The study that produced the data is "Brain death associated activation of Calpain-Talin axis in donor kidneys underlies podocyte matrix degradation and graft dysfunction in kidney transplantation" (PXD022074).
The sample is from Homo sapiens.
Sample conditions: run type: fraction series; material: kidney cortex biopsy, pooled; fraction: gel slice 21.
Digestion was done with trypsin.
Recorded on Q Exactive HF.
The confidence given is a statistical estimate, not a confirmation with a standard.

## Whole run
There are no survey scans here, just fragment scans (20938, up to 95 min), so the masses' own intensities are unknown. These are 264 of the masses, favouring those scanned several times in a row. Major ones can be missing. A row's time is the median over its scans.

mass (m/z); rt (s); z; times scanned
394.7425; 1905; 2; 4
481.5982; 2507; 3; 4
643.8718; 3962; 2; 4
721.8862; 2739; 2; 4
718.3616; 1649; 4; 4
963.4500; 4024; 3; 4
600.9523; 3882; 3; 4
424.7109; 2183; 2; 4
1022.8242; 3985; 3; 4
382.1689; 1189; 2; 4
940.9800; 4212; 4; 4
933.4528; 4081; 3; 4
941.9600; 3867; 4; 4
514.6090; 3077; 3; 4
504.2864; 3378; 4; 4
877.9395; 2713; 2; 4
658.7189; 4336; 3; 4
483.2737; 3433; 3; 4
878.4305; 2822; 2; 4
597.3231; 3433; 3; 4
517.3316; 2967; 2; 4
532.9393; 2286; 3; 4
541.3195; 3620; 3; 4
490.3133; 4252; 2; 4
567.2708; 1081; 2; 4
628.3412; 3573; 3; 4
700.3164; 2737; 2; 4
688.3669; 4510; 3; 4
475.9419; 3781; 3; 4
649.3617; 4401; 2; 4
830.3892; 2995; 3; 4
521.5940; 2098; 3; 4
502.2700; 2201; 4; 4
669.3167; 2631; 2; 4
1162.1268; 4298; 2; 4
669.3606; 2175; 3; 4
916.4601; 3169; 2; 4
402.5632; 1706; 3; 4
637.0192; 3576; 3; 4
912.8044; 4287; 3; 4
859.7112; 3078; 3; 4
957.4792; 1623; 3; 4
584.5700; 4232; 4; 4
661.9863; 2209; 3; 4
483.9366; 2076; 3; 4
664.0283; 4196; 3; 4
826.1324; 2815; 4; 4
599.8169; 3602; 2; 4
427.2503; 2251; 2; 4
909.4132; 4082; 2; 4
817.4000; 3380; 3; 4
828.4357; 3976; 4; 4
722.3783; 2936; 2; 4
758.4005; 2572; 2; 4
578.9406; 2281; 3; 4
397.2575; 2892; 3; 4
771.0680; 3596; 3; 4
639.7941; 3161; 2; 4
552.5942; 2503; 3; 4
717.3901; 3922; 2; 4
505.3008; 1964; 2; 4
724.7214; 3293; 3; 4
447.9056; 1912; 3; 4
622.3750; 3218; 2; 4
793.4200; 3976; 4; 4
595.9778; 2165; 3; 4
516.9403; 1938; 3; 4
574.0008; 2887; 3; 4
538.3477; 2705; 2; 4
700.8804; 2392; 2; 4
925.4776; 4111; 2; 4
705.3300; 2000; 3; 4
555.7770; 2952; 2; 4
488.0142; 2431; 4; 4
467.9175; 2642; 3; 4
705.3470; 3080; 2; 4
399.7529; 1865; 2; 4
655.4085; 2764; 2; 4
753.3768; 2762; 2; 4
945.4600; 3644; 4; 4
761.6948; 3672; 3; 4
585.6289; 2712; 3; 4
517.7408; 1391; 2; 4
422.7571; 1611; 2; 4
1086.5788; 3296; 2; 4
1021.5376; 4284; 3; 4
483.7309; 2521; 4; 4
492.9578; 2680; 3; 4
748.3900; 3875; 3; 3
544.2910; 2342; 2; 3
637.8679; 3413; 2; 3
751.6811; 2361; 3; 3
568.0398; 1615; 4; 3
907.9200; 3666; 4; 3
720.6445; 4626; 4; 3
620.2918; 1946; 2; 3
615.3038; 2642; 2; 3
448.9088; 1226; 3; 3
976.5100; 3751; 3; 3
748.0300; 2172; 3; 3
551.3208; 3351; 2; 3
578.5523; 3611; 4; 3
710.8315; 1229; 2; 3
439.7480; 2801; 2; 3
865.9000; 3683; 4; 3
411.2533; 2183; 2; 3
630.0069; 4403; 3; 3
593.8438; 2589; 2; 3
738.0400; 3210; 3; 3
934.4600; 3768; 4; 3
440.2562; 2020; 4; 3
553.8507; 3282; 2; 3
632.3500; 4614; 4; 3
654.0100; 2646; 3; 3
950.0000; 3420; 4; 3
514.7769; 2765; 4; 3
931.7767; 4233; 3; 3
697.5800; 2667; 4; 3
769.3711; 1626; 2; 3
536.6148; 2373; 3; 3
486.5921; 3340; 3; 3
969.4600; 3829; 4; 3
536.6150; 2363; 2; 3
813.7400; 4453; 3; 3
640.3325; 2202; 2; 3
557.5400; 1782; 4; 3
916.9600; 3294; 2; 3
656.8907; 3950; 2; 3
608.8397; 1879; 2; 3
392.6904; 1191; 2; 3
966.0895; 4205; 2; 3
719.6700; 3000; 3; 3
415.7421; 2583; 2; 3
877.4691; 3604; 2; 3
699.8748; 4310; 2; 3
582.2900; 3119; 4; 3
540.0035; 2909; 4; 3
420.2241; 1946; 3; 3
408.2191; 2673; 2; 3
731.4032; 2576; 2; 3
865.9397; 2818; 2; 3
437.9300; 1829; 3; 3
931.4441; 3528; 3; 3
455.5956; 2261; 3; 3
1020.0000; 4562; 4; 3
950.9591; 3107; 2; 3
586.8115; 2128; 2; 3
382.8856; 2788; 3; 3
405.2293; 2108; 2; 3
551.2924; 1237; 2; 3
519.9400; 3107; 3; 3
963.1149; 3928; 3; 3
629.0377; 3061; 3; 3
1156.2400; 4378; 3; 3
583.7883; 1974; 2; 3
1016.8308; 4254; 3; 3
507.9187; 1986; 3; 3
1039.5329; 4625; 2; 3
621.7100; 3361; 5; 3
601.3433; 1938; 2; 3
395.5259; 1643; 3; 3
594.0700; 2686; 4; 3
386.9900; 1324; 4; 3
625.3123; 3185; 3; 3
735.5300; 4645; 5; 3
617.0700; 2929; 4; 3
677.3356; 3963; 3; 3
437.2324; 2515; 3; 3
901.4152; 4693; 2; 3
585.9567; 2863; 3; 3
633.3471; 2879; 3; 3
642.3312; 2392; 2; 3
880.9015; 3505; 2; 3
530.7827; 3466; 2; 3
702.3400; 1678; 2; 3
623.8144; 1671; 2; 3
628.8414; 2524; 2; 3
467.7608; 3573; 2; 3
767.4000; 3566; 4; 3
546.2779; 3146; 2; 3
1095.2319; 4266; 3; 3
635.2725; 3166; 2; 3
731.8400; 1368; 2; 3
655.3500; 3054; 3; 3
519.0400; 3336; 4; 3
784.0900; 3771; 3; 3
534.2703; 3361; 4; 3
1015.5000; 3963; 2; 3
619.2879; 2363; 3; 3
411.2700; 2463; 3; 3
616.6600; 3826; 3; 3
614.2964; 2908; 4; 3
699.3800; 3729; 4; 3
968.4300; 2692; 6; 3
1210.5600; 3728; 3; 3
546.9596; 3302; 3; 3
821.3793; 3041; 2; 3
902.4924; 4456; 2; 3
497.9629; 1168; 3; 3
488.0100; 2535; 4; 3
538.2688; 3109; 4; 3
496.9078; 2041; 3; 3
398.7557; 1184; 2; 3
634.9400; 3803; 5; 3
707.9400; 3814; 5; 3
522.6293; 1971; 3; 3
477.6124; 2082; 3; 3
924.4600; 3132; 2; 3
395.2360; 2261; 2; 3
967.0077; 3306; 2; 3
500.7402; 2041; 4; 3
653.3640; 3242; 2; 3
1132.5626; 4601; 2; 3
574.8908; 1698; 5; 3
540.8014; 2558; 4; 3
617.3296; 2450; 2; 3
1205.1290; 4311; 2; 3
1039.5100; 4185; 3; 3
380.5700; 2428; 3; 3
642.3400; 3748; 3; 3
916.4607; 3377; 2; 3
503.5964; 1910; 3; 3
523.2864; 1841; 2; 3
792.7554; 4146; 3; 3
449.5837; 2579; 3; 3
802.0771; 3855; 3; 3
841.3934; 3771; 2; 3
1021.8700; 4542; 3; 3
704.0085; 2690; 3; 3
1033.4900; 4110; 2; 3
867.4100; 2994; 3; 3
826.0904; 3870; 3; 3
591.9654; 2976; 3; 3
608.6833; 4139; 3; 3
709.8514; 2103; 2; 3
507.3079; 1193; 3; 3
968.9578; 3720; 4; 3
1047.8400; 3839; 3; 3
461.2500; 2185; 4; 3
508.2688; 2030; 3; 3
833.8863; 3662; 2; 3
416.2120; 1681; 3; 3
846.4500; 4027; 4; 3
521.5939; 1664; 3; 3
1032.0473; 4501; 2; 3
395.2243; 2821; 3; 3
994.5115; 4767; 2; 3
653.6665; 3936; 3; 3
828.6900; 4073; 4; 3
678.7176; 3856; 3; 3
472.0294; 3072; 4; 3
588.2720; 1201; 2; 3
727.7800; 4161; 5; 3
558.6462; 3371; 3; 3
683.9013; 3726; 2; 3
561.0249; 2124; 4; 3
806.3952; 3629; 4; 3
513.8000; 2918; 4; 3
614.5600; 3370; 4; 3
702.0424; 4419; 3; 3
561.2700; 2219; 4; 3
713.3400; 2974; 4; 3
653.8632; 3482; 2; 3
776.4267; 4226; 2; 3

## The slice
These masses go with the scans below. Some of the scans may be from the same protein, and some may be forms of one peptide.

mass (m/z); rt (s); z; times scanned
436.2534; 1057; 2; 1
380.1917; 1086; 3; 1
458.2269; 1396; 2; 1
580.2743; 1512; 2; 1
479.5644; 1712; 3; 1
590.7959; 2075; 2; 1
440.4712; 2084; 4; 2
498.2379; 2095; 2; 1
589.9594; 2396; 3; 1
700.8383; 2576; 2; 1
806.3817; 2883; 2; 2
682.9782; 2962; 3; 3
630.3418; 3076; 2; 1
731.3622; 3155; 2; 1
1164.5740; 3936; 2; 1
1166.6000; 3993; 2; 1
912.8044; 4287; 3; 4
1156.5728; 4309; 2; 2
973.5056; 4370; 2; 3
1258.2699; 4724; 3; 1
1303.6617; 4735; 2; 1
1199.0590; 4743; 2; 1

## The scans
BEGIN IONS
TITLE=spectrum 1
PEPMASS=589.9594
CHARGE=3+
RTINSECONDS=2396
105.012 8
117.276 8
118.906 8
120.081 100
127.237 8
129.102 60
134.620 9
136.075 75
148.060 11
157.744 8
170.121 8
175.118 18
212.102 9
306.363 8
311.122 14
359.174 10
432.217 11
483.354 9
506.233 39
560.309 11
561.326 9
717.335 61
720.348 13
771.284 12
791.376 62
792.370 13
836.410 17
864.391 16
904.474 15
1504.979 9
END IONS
Interpreted peaks: 175.118 y1 +R; 432.217 y3 +QE; 560.309 y4 +K; 720.348 y5 +C[+57.0215]; 791.376 y6 +A; 904.474 y7 +L; 359.174 b3 +RDS; 506.233 b4 +F; 717.335 b6 +PN; 864.391 b7 +F; 212.102 internal-PN; 120.081 F immonium
Possible peptides:
  RDSFPNFLAC[+57.0215]KQER (confidence 99%)

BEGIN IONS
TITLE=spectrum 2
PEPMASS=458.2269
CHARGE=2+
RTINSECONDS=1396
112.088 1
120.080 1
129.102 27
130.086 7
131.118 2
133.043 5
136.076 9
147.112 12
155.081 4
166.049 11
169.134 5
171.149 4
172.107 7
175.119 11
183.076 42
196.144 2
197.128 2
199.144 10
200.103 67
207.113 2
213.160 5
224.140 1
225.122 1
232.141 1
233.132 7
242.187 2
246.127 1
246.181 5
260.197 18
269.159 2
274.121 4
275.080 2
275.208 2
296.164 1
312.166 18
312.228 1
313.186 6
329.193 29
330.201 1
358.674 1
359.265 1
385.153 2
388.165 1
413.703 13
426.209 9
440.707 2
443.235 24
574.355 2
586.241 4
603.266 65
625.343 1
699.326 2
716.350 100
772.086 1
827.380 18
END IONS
Interpreted peaks: 175.119 y1 +R; 232.141 y2 +G; 329.193 y3 +P; 443.235 y4 +N; 603.266 y5 +C[+57.0215]; 716.350 y6 +L; 200.103 b2 +AQ; 313.186 b3 +L; 312.166 y3-NH3; 426.209 y4-NH3; 586.241 y5-NH3; 699.326 y6-NH3; 827.380 y7-NH3; 183.076 b2-NH3; 172.107 a2; 155.081 internal-PG; 246.127 internal-LC[+57.0215]-CO; 274.121 internal-LC[+57.0215]; 275.080 internal-C[+57.0215]N; 388.165 internal-LC[+57.0215]N; 112.088 R-NH3 immonium; 133.043 C(cam) immonium
Possible peptides:
  AQLC[+57.0215]NPGR (confidence 99%)

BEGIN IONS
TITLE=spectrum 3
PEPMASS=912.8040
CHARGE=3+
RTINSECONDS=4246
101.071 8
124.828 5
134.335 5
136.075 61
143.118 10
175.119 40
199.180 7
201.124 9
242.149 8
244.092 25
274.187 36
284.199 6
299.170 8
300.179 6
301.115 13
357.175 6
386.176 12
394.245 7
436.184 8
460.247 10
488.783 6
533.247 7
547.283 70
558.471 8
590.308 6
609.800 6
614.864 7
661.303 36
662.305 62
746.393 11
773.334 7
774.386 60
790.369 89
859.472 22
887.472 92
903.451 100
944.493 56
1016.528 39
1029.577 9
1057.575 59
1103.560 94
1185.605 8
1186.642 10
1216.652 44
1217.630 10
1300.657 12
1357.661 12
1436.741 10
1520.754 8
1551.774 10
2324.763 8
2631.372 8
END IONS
Interpreted peaks: 175.119 y1 +R; 274.187 y2 +V; 460.247 y4 +GE; 547.283 y5 +S; 662.305 y6 +D; 790.369 y7 +Q; 903.451 y8 +L; 1016.528 y9 +L; 1103.560 y10 +S; 1216.652 y11 +L; 1436.741 y13 +GY; 1551.774 y14 +D; 386.176 b3 +RND; 533.247 b4 +F; 661.303 b5 +Q; 774.386 b6 +L; 887.472 b7 +I; 944.493 b8 +G; 1057.575 b9 +I; 1300.657 b11 +QD; 1520.754 b13 +GY; 773.334 y7-NH3; 746.393 a6; 859.472 a7; 1029.577 a9; 201.124 internal-LS; 242.149 internal-QL; 244.092 internal-QD; 299.170 internal-GIQ; 301.115 internal-QDG; 357.175 internal-IQD; 101.071 Q immonium; 136.075 Y immonium
Possible peptides:
  RNDFQLIGIQDGYLSLLQDSGEVR (confidence 99%)

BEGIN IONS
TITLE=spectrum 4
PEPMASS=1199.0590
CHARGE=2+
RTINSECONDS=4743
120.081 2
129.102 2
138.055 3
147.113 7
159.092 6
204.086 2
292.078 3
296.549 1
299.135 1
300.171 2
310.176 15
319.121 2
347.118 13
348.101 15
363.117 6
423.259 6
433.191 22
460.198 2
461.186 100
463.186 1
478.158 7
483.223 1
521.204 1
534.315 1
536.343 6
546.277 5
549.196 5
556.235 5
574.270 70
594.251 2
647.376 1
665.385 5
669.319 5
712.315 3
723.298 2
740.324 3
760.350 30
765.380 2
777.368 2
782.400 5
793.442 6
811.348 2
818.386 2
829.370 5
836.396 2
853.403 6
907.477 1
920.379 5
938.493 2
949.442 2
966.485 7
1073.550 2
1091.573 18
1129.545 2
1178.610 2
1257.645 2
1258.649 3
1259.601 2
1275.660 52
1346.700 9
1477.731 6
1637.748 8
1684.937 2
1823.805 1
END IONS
Interpreted peaks: 147.113 y1 +K; 310.176 y2 +Y; 423.259 y3 +L; 536.343 y4 +L; 665.385 y5 +E; 793.442 y7 +GA; 907.477 y8 +N; 1091.573 y10 +PS; 1178.610 y11 +S; 1275.660 y12 +P; 1346.700 y13 +A; 1477.731 y14 +M; 1637.748 y15 +C[+57.0215]; 348.101 b3 +C[+39.9949]GF; 461.186 b4 +L; 574.270 b5 +L; 760.350 b6 +W; 920.379 b7 +C[+57.0215]; 129.102 y1-H2O; 647.376 y5-H2O; 1073.550 y10-H2O; 1257.645 y12-H2O; 433.191 a4; 546.277 a5; 292.078 internal-C[+57.0215]M; 299.135 internal-PSN; 300.171 internal-LW; 319.121 internal-WC[+57.0215]-CO; 347.118 internal-WC[+57.0215]; 363.117 internal-C[+57.0215]MA; 460.198 internal-LWC[+57.0215]; 478.158 internal-WC[+57.0215]M; 483.223 internal-PSPSN; 549.196 internal-WC[+57.0215]MA; 556.235 internal-PSNGAE; 120.081 F immonium; 159.092 W immonium
Possible peptides:
  C[+39.9949]GFLLWC[+57.0215]MAPSPSNGAELLYK (confidence 70%)

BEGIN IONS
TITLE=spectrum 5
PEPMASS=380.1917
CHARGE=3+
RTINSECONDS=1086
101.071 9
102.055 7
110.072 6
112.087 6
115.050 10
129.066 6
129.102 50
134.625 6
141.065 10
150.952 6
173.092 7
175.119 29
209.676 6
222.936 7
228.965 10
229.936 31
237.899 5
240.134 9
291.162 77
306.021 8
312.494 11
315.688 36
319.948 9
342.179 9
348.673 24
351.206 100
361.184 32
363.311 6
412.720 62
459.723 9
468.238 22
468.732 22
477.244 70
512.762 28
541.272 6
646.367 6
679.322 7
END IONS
Interpreted peaks: 175.119 y1 +R; 291.162 y4++ +SYR; 348.673 y5++ +N[+0.9840]; 412.720 y6++ +K; 477.244 y7++ +E; 512.762 y8++ +A; 342.179 y8+++; 541.272 y9++ +G; 361.184 y9+++; 115.050 b2 +GG; 679.322 y5-NH3; 468.238 y7-H2O++; 468.732 y7-NH3++; 101.071 internal-GA-CO; 129.066 internal-GA; 102.055 E immonium; 112.087 R-NH3 immonium
Possible peptides:
  GGAEKN[+0.9840]SYRR (confidence 98%)

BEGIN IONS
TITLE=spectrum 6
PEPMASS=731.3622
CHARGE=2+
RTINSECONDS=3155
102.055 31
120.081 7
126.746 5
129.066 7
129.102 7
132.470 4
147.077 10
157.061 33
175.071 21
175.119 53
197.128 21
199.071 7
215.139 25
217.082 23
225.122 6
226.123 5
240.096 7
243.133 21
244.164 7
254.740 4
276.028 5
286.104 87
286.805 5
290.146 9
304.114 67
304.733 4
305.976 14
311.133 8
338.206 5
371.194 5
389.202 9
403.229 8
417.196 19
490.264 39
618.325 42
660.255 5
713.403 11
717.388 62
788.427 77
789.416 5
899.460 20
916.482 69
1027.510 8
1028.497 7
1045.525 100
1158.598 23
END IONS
Interpreted peaks: 175.119 y1 +R; 290.146 y2 +D; 403.229 y3 +L; 490.264 y4 +S; 618.325 y5 +Q; 717.388 y6 +V; 788.427 y7 +A; 916.482 y8 +Q; 1045.525 y9 +E; 1158.598 y10 +I; 175.071 b2 +SS; 304.114 b3 +E; 417.196 b4 +I; 899.460 y8-NH3; 1027.510 y9-H2O; 1028.497 y9-NH3; 157.061 b2-H2O; 286.104 b3-H2O; 147.077 a2; 389.202 a4; 199.071 internal-SE-H2O; 215.139 internal-EI-CO; 217.082 internal-SE; 225.122 internal-EI-H2O; 243.133 internal-EI; 371.194 internal-IEQ; 102.055 E immonium
Possible peptides:
  SSEIEQAVQSLDR (confidence 99%)

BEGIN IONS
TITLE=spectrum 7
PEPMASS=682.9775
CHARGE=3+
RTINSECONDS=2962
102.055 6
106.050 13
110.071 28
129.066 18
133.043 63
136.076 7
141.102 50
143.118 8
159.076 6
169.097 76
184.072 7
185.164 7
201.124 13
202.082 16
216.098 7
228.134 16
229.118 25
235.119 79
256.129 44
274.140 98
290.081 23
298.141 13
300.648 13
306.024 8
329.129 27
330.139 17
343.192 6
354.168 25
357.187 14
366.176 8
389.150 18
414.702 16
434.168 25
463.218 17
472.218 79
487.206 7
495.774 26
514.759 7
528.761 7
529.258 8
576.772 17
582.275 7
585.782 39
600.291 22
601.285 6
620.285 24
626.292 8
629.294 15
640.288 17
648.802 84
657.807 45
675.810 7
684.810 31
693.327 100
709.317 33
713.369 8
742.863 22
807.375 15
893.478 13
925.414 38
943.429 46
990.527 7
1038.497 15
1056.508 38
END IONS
Interpreted peaks: 106.050 y1 +S; 274.140 y3 +PA; 434.168 y4 +C[+57.0215]; 235.119 b2 +HP; 487.206 b4 +HD; 600.291 b5 +I; 300.648 b5++; 713.369 b6 +I; 357.187 b6++; 414.702 b7++ +D; 943.429 b8 +D; 472.218 b8++; 1056.508 b9 +I; 528.761 b9++; 585.782 b10++ +N; 629.294 b11++ +S; 657.807 b12++ +G; 693.327 b13++ +A; 742.863 b14++ +V; 807.375 b15++ +E; 159.076 y2-H2O; 256.129 y3-H2O; 354.168 b3-H2O; 582.275 b5-H2O; 925.414 b8-H2O; 463.218 b8-H2O++; 1038.497 b9-H2O; 576.772 b10-H2O++; 620.285 b11-H2O++; 648.802 b12-H2O++; 684.810 b13-NH3++; 129.066 internal-GA; 141.102 internal-PA-CO; 169.097 internal-PA; 184.072 internal-NS-H2O; 201.124 internal-DI-CO; 202.082 internal-NS; 216.098 internal-SGA; 228.134 internal-IN; 229.118 internal-DI; 290.081 internal-EC[+57.0215]; 329.129 internal-C[+57.0215]PA; 330.139 internal-NSGA; 366.176 internal-HDI; 389.150 internal-VEC[+57.0215]; 102.055 E immonium; 110.071 H immonium; 133.043 C(cam) immonium; 529.258 b9++ 13C
Possible peptides:
  HPHDIIDDINSGAVEC[+57.0215]PAS (confidence 99%)

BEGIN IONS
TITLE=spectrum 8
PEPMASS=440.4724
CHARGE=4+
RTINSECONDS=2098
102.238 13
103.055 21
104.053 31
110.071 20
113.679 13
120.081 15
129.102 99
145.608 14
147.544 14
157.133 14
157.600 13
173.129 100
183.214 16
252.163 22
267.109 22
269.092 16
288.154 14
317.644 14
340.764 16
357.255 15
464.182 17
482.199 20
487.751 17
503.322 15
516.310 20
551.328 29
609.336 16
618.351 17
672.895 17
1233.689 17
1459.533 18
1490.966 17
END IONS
Interpreted peaks: 503.322 y4; 252.163 y4++; 618.351 y5 +D; 516.310 y9++; 267.109 b2 +HE; 482.199 b4 +SQ; 129.102 y1-H2O; 464.182 b4-H2O; 104.053 M immonium; 110.071 H immonium
Possible peptides:
  HESQMDSVVKDLKDK (confidence 90%)

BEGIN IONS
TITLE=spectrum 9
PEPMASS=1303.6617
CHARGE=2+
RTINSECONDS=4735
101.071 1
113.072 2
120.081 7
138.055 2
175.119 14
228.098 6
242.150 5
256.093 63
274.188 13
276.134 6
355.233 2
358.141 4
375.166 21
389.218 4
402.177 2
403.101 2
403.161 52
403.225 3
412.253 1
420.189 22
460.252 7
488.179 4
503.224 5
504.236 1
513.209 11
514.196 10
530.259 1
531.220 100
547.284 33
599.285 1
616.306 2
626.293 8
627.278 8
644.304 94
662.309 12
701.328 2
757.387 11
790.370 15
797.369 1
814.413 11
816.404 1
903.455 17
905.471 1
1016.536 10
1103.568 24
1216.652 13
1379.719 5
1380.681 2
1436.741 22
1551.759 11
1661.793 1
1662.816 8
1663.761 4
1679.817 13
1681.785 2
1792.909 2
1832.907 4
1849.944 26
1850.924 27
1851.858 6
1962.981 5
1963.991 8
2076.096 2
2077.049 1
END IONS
Compared with scan 3, this peptide measures about 130.08 Da lighter. The peaks in common include scan 3's y6, y7, y8, y9, y10, y11, y13 and y14. Moved by the same mass: scan 3's b3 to 256.093 (b2 here), b4 to 403.161 (b3 here), b5 to 531.220 (b4 here), b6 to 644.304 (b5 here), b7 to 757.387 (b6 here).
Interpreted peaks: 175.119 y1 +R; 274.188 y2 +V; 460.252 y4 +GE; 547.284 y5 +S; 662.309 y6 +D; 790.370 y7 +Q; 903.455 y8 +L; 1016.536 y9 +L; 1103.568 y10 +S; 1216.652 y11 +L; 1379.719 y12 +Y; 1436.741 y13 +G; 1551.759 y14 +D; 1679.817 y15 +Q; 1792.909 y16 +I; 1849.944 y17 +G; 2076.096 y19 +LI; 256.093 b2 +[+26.0157]-ND; 403.161 b3 +F; 531.220 b4 +Q; 644.304 b5 +L; 757.387 b6 +I; 814.413 b7 +G; 530.259 y5-NH3; 1832.907 y17-NH3; 513.209 b4-H2O; 514.196 b4-NH3; 626.293 b5-H2O; 627.278 b5-NH3; 113.072 a1; 228.098 a2; 375.166 a3; 503.224 a4; 616.306 a5; 242.150 internal-QL; 276.134 internal-FQ; 355.233 internal-QLI; 389.218 internal-FQL; 412.253 internal-QLIG; 101.071 Q immonium; 120.081 F immonium
Possible peptides:
  [+26.0157]-NDFQLIGIQDGYLSLLQDSGEVR (confidence 90%)

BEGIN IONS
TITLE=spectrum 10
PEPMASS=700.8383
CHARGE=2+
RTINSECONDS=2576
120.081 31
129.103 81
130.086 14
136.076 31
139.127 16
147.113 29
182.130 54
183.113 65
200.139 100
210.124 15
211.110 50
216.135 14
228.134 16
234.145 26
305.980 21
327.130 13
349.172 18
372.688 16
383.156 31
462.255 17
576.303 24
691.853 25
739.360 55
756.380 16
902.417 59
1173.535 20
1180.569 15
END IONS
Interpreted peaks: 147.113 y1 +K; 234.145 y2 +S; 349.172 y3 +D; 462.255 y4 +L; 576.303 y5 +N; 739.360 y6 +Y; 902.417 y7 +Y; 1173.535 y10 +DGV; 228.134 b2 +QV; 129.103 y1-H2O; 130.086 y1-NH3; 216.135 y2-H2O; 210.124 b2-H2O; 211.110 b2-NH3; 383.156 b4-NH3; 200.139 a2; 136.076 Y immonium
Possible peptides:
  QVDGVYYNLDSK (confidence 99%)

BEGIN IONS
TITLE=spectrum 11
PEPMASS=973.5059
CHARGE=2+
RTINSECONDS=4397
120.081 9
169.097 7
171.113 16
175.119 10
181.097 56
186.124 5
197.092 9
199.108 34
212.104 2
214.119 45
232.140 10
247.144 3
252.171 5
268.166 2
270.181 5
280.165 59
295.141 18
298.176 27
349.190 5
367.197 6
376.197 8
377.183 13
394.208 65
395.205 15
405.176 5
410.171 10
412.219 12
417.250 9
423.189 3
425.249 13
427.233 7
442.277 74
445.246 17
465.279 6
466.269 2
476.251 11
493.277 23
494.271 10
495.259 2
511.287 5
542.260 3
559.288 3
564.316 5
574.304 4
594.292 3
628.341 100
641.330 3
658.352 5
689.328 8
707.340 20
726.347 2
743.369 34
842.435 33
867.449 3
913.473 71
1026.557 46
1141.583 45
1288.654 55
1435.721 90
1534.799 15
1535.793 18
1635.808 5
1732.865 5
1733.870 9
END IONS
Interpreted peaks: 175.119 y1 +R; 232.140 y2 +G; 442.277 y4 +PL; 628.341 y6 +GE; 743.369 y7 +D; 842.435 y8 +V; 913.473 y9 +A; 1026.557 y10 +I; 1141.583 y11 +D; 1288.654 y12 +F; 1435.721 y13 +F; 1534.799 y14 +V; 214.119 b2 +VN; 412.219 b4 +PT; 511.287 b5 +V; 658.352 b6 +F; 425.249 y4-NH3; 726.347 y7-NH3; 197.092 b2-NH3; 394.208 b4-H2O; 493.277 b5-H2O; 641.330 b6-NH3; 186.124 a2; 171.113 internal-AV; 181.097 internal-PT-H2O; 199.108 internal-PT; 212.104 internal-NP; 247.144 internal-VF; 268.166 internal-PLG; 280.165 internal-PTV-H2O; 298.176 internal-PTV; 410.171 internal-FFD; 445.246 internal-PTVF; 495.259 internal-TVFF; 707.340 internal-PTVFFD; 120.081 F immonium; 1535.793 y14 13C
Possible peptides:
  VNPTVFFDIAVDGEPLGR (confidence 99%)

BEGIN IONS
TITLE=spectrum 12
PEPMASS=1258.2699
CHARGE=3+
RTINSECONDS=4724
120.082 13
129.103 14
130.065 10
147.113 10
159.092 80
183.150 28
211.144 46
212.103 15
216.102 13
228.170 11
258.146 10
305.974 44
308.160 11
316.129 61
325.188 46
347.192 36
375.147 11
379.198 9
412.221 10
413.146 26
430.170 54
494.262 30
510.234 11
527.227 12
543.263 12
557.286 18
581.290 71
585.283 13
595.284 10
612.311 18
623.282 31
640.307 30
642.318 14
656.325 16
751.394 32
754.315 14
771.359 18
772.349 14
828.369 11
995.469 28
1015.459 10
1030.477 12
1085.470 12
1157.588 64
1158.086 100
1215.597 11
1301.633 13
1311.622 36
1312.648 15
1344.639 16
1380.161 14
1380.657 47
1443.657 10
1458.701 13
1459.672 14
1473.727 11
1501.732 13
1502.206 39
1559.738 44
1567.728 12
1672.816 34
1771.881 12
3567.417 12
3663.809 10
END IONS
Interpreted peaks: 147.113 y1 +K; 347.192 y3 +AE; 494.262 y4 +F; 581.290 y5 +S; 751.394 y7 +AV; 995.469 y9 +ED; 1311.622 y12 +STK; 656.325 y12++; 1458.701 y13 +F; 1559.738 y14 +T; 1672.816 y15 +L; 1771.881 y16 +V; 1157.588 y21++; 1344.639 y25++; 1380.161 y26++ +A; 1501.732 y28++ +GW; 316.129 b2 +WE; 430.170 b3 +N; 527.227 b4 +P; 640.307 b5 +L; 771.359 b6 +M; 828.369 b7 +G; 1085.470 b9 +WA; 129.103 y1-H2O; 258.146 y2-H2O; 413.146 b3-NH3; 623.282 b5-NH3; 754.315 b6-NH3; 1380.657 b25-H2O++; 612.311 a5; 183.150 internal-PL-CO; 211.144 internal-PL; 212.103 internal-NP; 325.188 internal-NPL; 375.147 internal-MGW; 412.221 internal-PLSN; 585.283 internal-PLMGW; 120.082 F immonium; 159.092 W immonium; 1158.086 y21++ 13C
Possible peptides:
  WENPLMGWASTADPLSNMVLTFSTKEDAVSFAEK (confidence 99%)

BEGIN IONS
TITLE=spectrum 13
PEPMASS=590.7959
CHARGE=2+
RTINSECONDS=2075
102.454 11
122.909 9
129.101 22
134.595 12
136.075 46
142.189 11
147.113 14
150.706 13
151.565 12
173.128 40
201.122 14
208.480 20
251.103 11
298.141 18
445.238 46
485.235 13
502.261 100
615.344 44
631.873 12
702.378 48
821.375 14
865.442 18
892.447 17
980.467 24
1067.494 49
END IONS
Interpreted peaks: 147.113 y1 +K; 445.238 y4 +PNS; 502.261 y5 +G; 615.344 y6 +I; 702.378 y7 +S; 865.442 y8 +Y; 980.467 y9 +D; 1067.494 y10 +S; 201.122 b2 +LS; 129.101 y1-H2O; 485.235 y5-NH3; 298.141 b3-H2O; 173.128 a2; 251.103 internal-YS; 136.075 Y immonium
Possible peptides:
  LSDYSIGPNSK (confidence 99%)

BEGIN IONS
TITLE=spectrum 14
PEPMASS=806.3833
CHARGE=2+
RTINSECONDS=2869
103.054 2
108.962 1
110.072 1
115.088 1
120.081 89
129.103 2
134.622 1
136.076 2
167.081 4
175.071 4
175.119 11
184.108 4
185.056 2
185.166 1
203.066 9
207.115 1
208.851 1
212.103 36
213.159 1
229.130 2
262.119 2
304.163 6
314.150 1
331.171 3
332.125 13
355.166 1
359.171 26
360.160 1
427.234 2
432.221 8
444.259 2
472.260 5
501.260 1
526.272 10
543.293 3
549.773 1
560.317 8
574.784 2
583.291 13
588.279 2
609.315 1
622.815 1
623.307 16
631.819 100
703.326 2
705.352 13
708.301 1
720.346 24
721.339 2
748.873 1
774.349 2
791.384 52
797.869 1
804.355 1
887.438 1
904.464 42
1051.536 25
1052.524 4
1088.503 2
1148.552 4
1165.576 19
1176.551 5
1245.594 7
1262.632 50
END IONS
Compared with scan 1, this peptide measures about 156.10 Da lighter. The peaks in common include scan 1's y1, y3, y4, y5, y6 and y7. Moved by the same mass: that scan's b3 to 203.066 (b2 here), b7 to 708.301 (b6 here).
Interpreted peaks: 175.119 y1 +R; 304.163 y2 +E; 432.221 y3 +Q; 560.317 y4 +K; 720.346 y5 +C[+57.0215]; 791.384 y6 +A; 904.464 y7 +L; 1051.536 y8 +F; 526.272 y8++; 1165.576 y9 +N; 583.291 y9++; 1262.632 y10 +P; 631.819 y10++; 705.352 y11++ +F; 748.873 y12++ +S; 203.066 b2 +DS; 708.301 b6; 543.293 y4-NH3; 703.326 y5-NH3; 774.349 y6-NH3; 887.438 y7-NH3; 1148.552 y9-NH3; 574.784 y9-NH3++; 1245.594 y10-NH3; 622.815 y10-H2O++; 623.307 y10-NH3++; 185.056 b2-H2O; 332.125 b3-H2O; 804.355 b7-NH3; 175.071 a2; 797.869 p-NH3++; 184.108 internal-PN-CO; 212.103 internal-PN; 262.119 internal-NF; 359.171 internal-FPN; 120.081 F immonium
Possible peptides:
  DSFPNFLAC[+57.0215]KQER (confidence 99%)

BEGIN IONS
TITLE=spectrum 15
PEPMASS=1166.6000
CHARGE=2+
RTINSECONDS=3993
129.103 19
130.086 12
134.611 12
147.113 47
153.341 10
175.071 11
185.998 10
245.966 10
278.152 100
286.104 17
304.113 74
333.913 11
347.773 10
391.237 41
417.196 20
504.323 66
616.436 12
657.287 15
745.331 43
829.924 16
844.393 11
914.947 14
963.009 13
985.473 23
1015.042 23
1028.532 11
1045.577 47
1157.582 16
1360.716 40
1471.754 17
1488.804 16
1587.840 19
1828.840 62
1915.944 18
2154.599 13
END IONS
Compared with scan 6, this peptide measures about 870.48 Da heavier. Shared peaks include scan 6's b2, b3 and b4. Moved by the same mass: that scan's y1 to 1045.577 (y9 here), y4 to 1360.716 (y12 here), y5 to 1488.804 (y13 here), y6 to 1587.840 (y14 here).
Interpreted peaks: 147.113 y1 +K; 278.152 y2 +M; 391.237 y3 +L; 504.323 y4 +L; 1045.577 y9; 1360.716 y12 +SLD; 1488.804 y13 +Q; 1587.840 y14 +V; 1015.042 y18++; 175.071 b2 +SS; 304.113 b3 +E; 417.196 b4 +I; 745.331 b7 +EQA; 844.393 b8 +V; 1828.840 b17; 914.947 b17++; 129.103 y1-H2O; 130.086 y1-NH3; 1471.754 y13-NH3; 286.104 b3-H2O; 1157.582 p-H2O++
Possible peptides:
  SSEIEQAVQSLDRNGVDLLMK (confidence 99%)

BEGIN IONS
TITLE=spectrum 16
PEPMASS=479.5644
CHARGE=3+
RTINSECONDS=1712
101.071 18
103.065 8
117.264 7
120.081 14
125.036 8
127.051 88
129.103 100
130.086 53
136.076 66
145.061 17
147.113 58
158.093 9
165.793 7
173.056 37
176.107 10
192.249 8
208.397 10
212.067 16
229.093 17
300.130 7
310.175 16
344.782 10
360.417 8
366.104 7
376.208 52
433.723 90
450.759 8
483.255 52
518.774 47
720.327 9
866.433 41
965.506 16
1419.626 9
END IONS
Interpreted peaks: 147.113 y1 +K; 310.175 y2 +Y; 376.208 y6++; 866.433 y7 +D; 433.723 y7++; 965.506 y8 +V; 483.255 y8++; 518.774 y9++ +A; 173.056 b2 +GD; 129.103 y1-H2O; 130.086 y1-NH3; 145.061 a2; 229.093 internal-NN; 300.130 internal-NNA; 136.076 Y immonium
Possible peptides:
  GDNNAVDDRGLYK (confidence 99%)

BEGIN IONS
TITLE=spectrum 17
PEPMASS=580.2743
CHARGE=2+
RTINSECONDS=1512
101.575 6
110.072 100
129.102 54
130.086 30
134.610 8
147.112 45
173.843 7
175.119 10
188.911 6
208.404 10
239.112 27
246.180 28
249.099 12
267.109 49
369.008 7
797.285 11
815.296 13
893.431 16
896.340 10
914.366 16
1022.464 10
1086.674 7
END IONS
Interpreted peaks: 147.112 y1 +K; 246.180 y2 +V; 893.431 y8; 1022.464 y9 +E; 267.109 b2 +HE; 815.296 b7; 914.366 b8 +V; 129.102 y1-H2O; 130.086 y1-NH3; 249.099 b2-H2O; 797.285 b7-H2O; 896.340 b8-H2O; 239.112 a2; 110.072 H immonium
Possible peptides:
  HESQMDSVVK (confidence 99%)

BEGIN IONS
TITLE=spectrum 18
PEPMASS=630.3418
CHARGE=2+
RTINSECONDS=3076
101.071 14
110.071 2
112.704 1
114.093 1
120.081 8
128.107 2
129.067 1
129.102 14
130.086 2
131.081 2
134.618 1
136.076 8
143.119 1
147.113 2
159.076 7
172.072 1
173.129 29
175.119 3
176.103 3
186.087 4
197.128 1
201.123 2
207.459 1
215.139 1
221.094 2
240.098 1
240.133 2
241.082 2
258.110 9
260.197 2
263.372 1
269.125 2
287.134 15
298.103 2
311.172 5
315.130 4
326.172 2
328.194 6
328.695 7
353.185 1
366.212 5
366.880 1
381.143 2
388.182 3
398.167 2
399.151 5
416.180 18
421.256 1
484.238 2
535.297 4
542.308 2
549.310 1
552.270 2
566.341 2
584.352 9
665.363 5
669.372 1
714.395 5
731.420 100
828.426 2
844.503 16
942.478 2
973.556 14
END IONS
Interpreted peaks: 421.256 y3 +VRF; 535.297 y4 +N; 731.420 y6 +PV; 366.212 y6++; 844.503 y7 +I; 159.076 b2 +TG; 287.134 b3 +Q; 416.180 b4 +E; 714.395 y6-NH3; 269.125 b3-H2O; 398.167 b4-H2O; 399.151 b4-NH3; 131.081 a2; 388.182 a4; 186.087 internal-GQ; 197.128 internal-PV; 240.098 internal-QE-H2O; 258.110 internal-QE; 311.172 internal-PVN; 315.130 internal-GQE; 566.341 internal-PVNVR; 101.071 Q immonium; 120.081 F immonium
Possible peptides:
  TGQEIPVNVRF (confidence 99%)

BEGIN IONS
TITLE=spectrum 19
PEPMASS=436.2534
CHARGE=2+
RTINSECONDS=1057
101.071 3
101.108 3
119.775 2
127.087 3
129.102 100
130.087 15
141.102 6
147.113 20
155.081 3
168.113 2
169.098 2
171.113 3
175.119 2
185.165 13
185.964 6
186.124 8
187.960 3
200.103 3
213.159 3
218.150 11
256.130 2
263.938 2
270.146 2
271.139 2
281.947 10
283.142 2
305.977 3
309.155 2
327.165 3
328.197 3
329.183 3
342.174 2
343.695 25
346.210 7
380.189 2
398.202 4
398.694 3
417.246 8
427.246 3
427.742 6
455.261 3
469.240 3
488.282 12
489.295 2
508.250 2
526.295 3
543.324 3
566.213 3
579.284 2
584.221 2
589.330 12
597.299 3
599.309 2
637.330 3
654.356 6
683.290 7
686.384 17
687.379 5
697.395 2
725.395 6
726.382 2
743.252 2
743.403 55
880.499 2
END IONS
Interpreted peaks: 147.113 y1 +K; 218.150 y2 +A; 346.210 y3 +Q; 417.246 y4 +A; 488.282 y5 +A; 589.330 y6 +T; 686.384 y7 +P; 343.695 y7++; 743.403 y8 +G; 186.124 b2 +KG; 455.261 b5 +PTA; 526.295 b6 +A; 654.356 b7 +Q; 725.395 b8 +A; 129.102 y1-H2O; 130.087 y1-NH3; 328.197 y3-H2O; 329.183 y3-NH3; 726.382 y8-NH3; 168.113 b2-H2O; 169.098 b2-NH3; 637.330 b7-NH3; 101.108 a1; 697.395 a8; 427.246 p-H2O++; 427.742 p-NH3++; 127.087 internal-GP-CO; 155.081 internal-GP; 200.103 internal-AQ; 256.130 internal-GPT; 270.146 internal-PTA; 271.139 internal-AAQ; 327.165 internal-GPTA; 342.174 internal-AAQA; 469.240 internal-PTAAQ; 101.071 Q immonium
Possible peptides:
  KGPTAAQAK (confidence 99%)

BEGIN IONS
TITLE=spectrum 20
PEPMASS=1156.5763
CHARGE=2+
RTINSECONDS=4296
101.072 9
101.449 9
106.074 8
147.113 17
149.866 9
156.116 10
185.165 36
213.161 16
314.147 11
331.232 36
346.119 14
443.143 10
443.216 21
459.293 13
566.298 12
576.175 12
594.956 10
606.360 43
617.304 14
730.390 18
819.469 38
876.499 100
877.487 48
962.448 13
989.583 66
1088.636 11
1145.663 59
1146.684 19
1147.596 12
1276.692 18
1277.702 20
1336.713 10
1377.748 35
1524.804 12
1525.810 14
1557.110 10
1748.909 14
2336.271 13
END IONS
Interpreted peaks: 147.113 y1 +K; 331.232 y3 +AI; 459.293 y4 +Q; 606.360 y5 +F; 819.469 y8 +GGV; 876.499 y9 +G; 989.583 y10 +I; 1088.636 y11 +V; 1145.663 y12 +G; 1276.692 y13 +M; 1377.748 y14 +T; 1524.804 y15 +F; 213.161 b2 +IV; 443.216 b4 +DD; 185.165 a2; 346.119 internal-C[+57.0215]GGA; 101.072 Q immonium; 1277.702 y13 13C; 1525.810 y15 13C
Possible peptides:
  IVDDC[+57.0215]GGAFTMGVIGGGVFQAIK (confidence 99%)

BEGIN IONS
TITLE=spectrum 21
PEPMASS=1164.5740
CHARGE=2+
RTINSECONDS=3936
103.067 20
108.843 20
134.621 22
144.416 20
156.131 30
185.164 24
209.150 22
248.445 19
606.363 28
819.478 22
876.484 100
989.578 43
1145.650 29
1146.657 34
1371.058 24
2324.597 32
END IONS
Against scan 20, this peptide measures about 16.00 Da heavier. Shared peaks include that scan's y5, y8, y9, y10 and y12.
Interpreted peaks: 606.363 y5; 819.478 y8 +GGV; 876.484 y9 +G; 989.578 y10 +I; 1145.650 y12 +GV; 185.164 a2; 1146.657 y12 13C
Possible peptides:
  IVDDC[+57.0215]GGAFTM[+15.9949]GVIGGGVFQAIK (confidence 60%)

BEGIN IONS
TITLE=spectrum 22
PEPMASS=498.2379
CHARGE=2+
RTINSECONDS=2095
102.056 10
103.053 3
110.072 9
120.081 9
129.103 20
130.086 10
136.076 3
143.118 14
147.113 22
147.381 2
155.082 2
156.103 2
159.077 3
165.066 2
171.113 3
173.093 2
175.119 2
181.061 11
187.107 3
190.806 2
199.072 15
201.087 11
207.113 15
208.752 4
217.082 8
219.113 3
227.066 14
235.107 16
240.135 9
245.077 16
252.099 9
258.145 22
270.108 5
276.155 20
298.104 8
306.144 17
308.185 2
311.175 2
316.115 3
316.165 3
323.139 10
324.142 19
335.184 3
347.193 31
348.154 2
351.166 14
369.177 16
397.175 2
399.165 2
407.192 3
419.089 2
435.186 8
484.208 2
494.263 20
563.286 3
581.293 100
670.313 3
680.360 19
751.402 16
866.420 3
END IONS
Relative to scan 12, the neutral mass is about 2777.33 Da lighter. Recurring here: scan 12's y1, y3, y4, y5 and y7.
Interpreted peaks: 147.113 y1 +K; 276.155 y2 +E; 347.193 y3 +A; 494.263 y4 +F; 581.293 y5 +S; 680.360 y6 +V; 751.402 y7 +A; 866.420 y8 +D; 245.077 b2 +ED; 316.115 b3 +A; 129.103 y1-H2O; 130.086 y1-NH3; 258.145 y2-H2O; 563.286 y5-H2O; 227.066 b2-H2O; 298.104 b3-H2O; 397.175 b4-H2O; 484.208 b5-H2O; 102.056 a1; 217.082 a2; 143.118 internal-AV-CO; 171.113 internal-AV; 173.093 internal-AE-CO; 187.107 internal-VS; 201.087 internal-AE; 207.113 internal-SF-CO; 219.113 internal-FA; 235.107 internal-SF; 306.144 internal-SFA; 348.154 internal-FAE; 435.186 internal-SFAE; 120.081 F immonium
Possible peptides:
  EDAVSFAEK (confidence 99%)

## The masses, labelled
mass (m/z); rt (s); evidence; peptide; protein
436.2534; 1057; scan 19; KGPTAAQAK; EDF1
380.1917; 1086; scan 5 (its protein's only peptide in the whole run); GGAEKN[+0.9840]SYRR; BRI3BP (rests on one peptide)
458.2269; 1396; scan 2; AQLC[+57.0215]NPGR; OPA3
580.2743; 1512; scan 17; HESQMDSVVK; REEP5
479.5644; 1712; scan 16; GDNNAVDDRGLYK; SEC11A (or a close relative)
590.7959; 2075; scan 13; LSDYSIGPNSK; UBL4A
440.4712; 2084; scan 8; HESQMDSVVKDLKDK; REEP5
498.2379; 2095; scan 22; EDAVSFAEK; NDUFS4
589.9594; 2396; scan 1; RDSFPNFLAC[+57.0215]KQER; NDUFB7
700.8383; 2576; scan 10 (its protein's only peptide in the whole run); QVDGVYYNLDSK; JOSD2 (rests on one peptide)
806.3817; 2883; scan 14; DSFPNFLAC[+57.0215]KQER; NDUFB7
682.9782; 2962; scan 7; HPHDIIDDINSGAVEC[+57.0215]PAS; RPL12
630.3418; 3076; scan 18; TGQEIPVNVRF; CNDP2
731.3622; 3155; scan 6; SSEIEQAVQSLDR; ARPC5L
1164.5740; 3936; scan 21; IVDDC[+57.0215]GGAFTM[+15.9949]GVIGGGVFQAIK (uncertain); TIMM17B, if the peptide is right
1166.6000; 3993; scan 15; SSEIEQAVQSLDRNGVDLLMK; ARPC5L
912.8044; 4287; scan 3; RNDFQLIGIQDGYLSLLQDSGEVR; EIF5A
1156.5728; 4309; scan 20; IVDDC[+57.0215]GGAFTMGVIGGGVFQAIK; TIMM17B
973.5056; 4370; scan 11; VNPTVFFDIAVDGEPLGR; PPIA
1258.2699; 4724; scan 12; WENPLMGWASTADPLSNMVLTFSTKEDAVSFAEK; NDUFS4
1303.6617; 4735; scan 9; [+26.0157]-NDFQLIGIQDGYLSLLQDSGEVR; EIF5A
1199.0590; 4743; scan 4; C[+39.9949]GFLLWC[+57.0215]MAPSPSNGAELLYK (uncertain); REEP5, if the peptide is right

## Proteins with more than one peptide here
- Scans 1 and 14: 2 peptides of NADH dehydrogenase [ubiquinone] 1 beta subcomplex subunit 7 (NDUFB7, P17568). These scans cover residues 71-84 of its 137 residues.
- Scans 3 and 9: 2 peptides of Eukaryotic translation initiation factor 5A-1 (EIF5A, P63241). These scans cover residues 86-109 of its 154 residues.
- Scans 6 and 15: 2 peptides of Actin-related protein 2/3 complex subunit 5-like protein (ARPC5L, Q9BPX5). These scans cover residues 90-110 of its 153 residues.
- Scans 8 and 17: 2 peptides of Receptor expression-enhancing protein 5 (REEP5, Q00765). These scans cover residues 148-162 of its 189 residues. Scan 4 may belong here too.
- Scans 12 and 22: 2 peptides of NADH dehydrogenase [ubiquinone] iron-sulfur protein 4, mitochondrial (NDUFS4, O43181). These scans cover residues 107-140 of its 175 residues.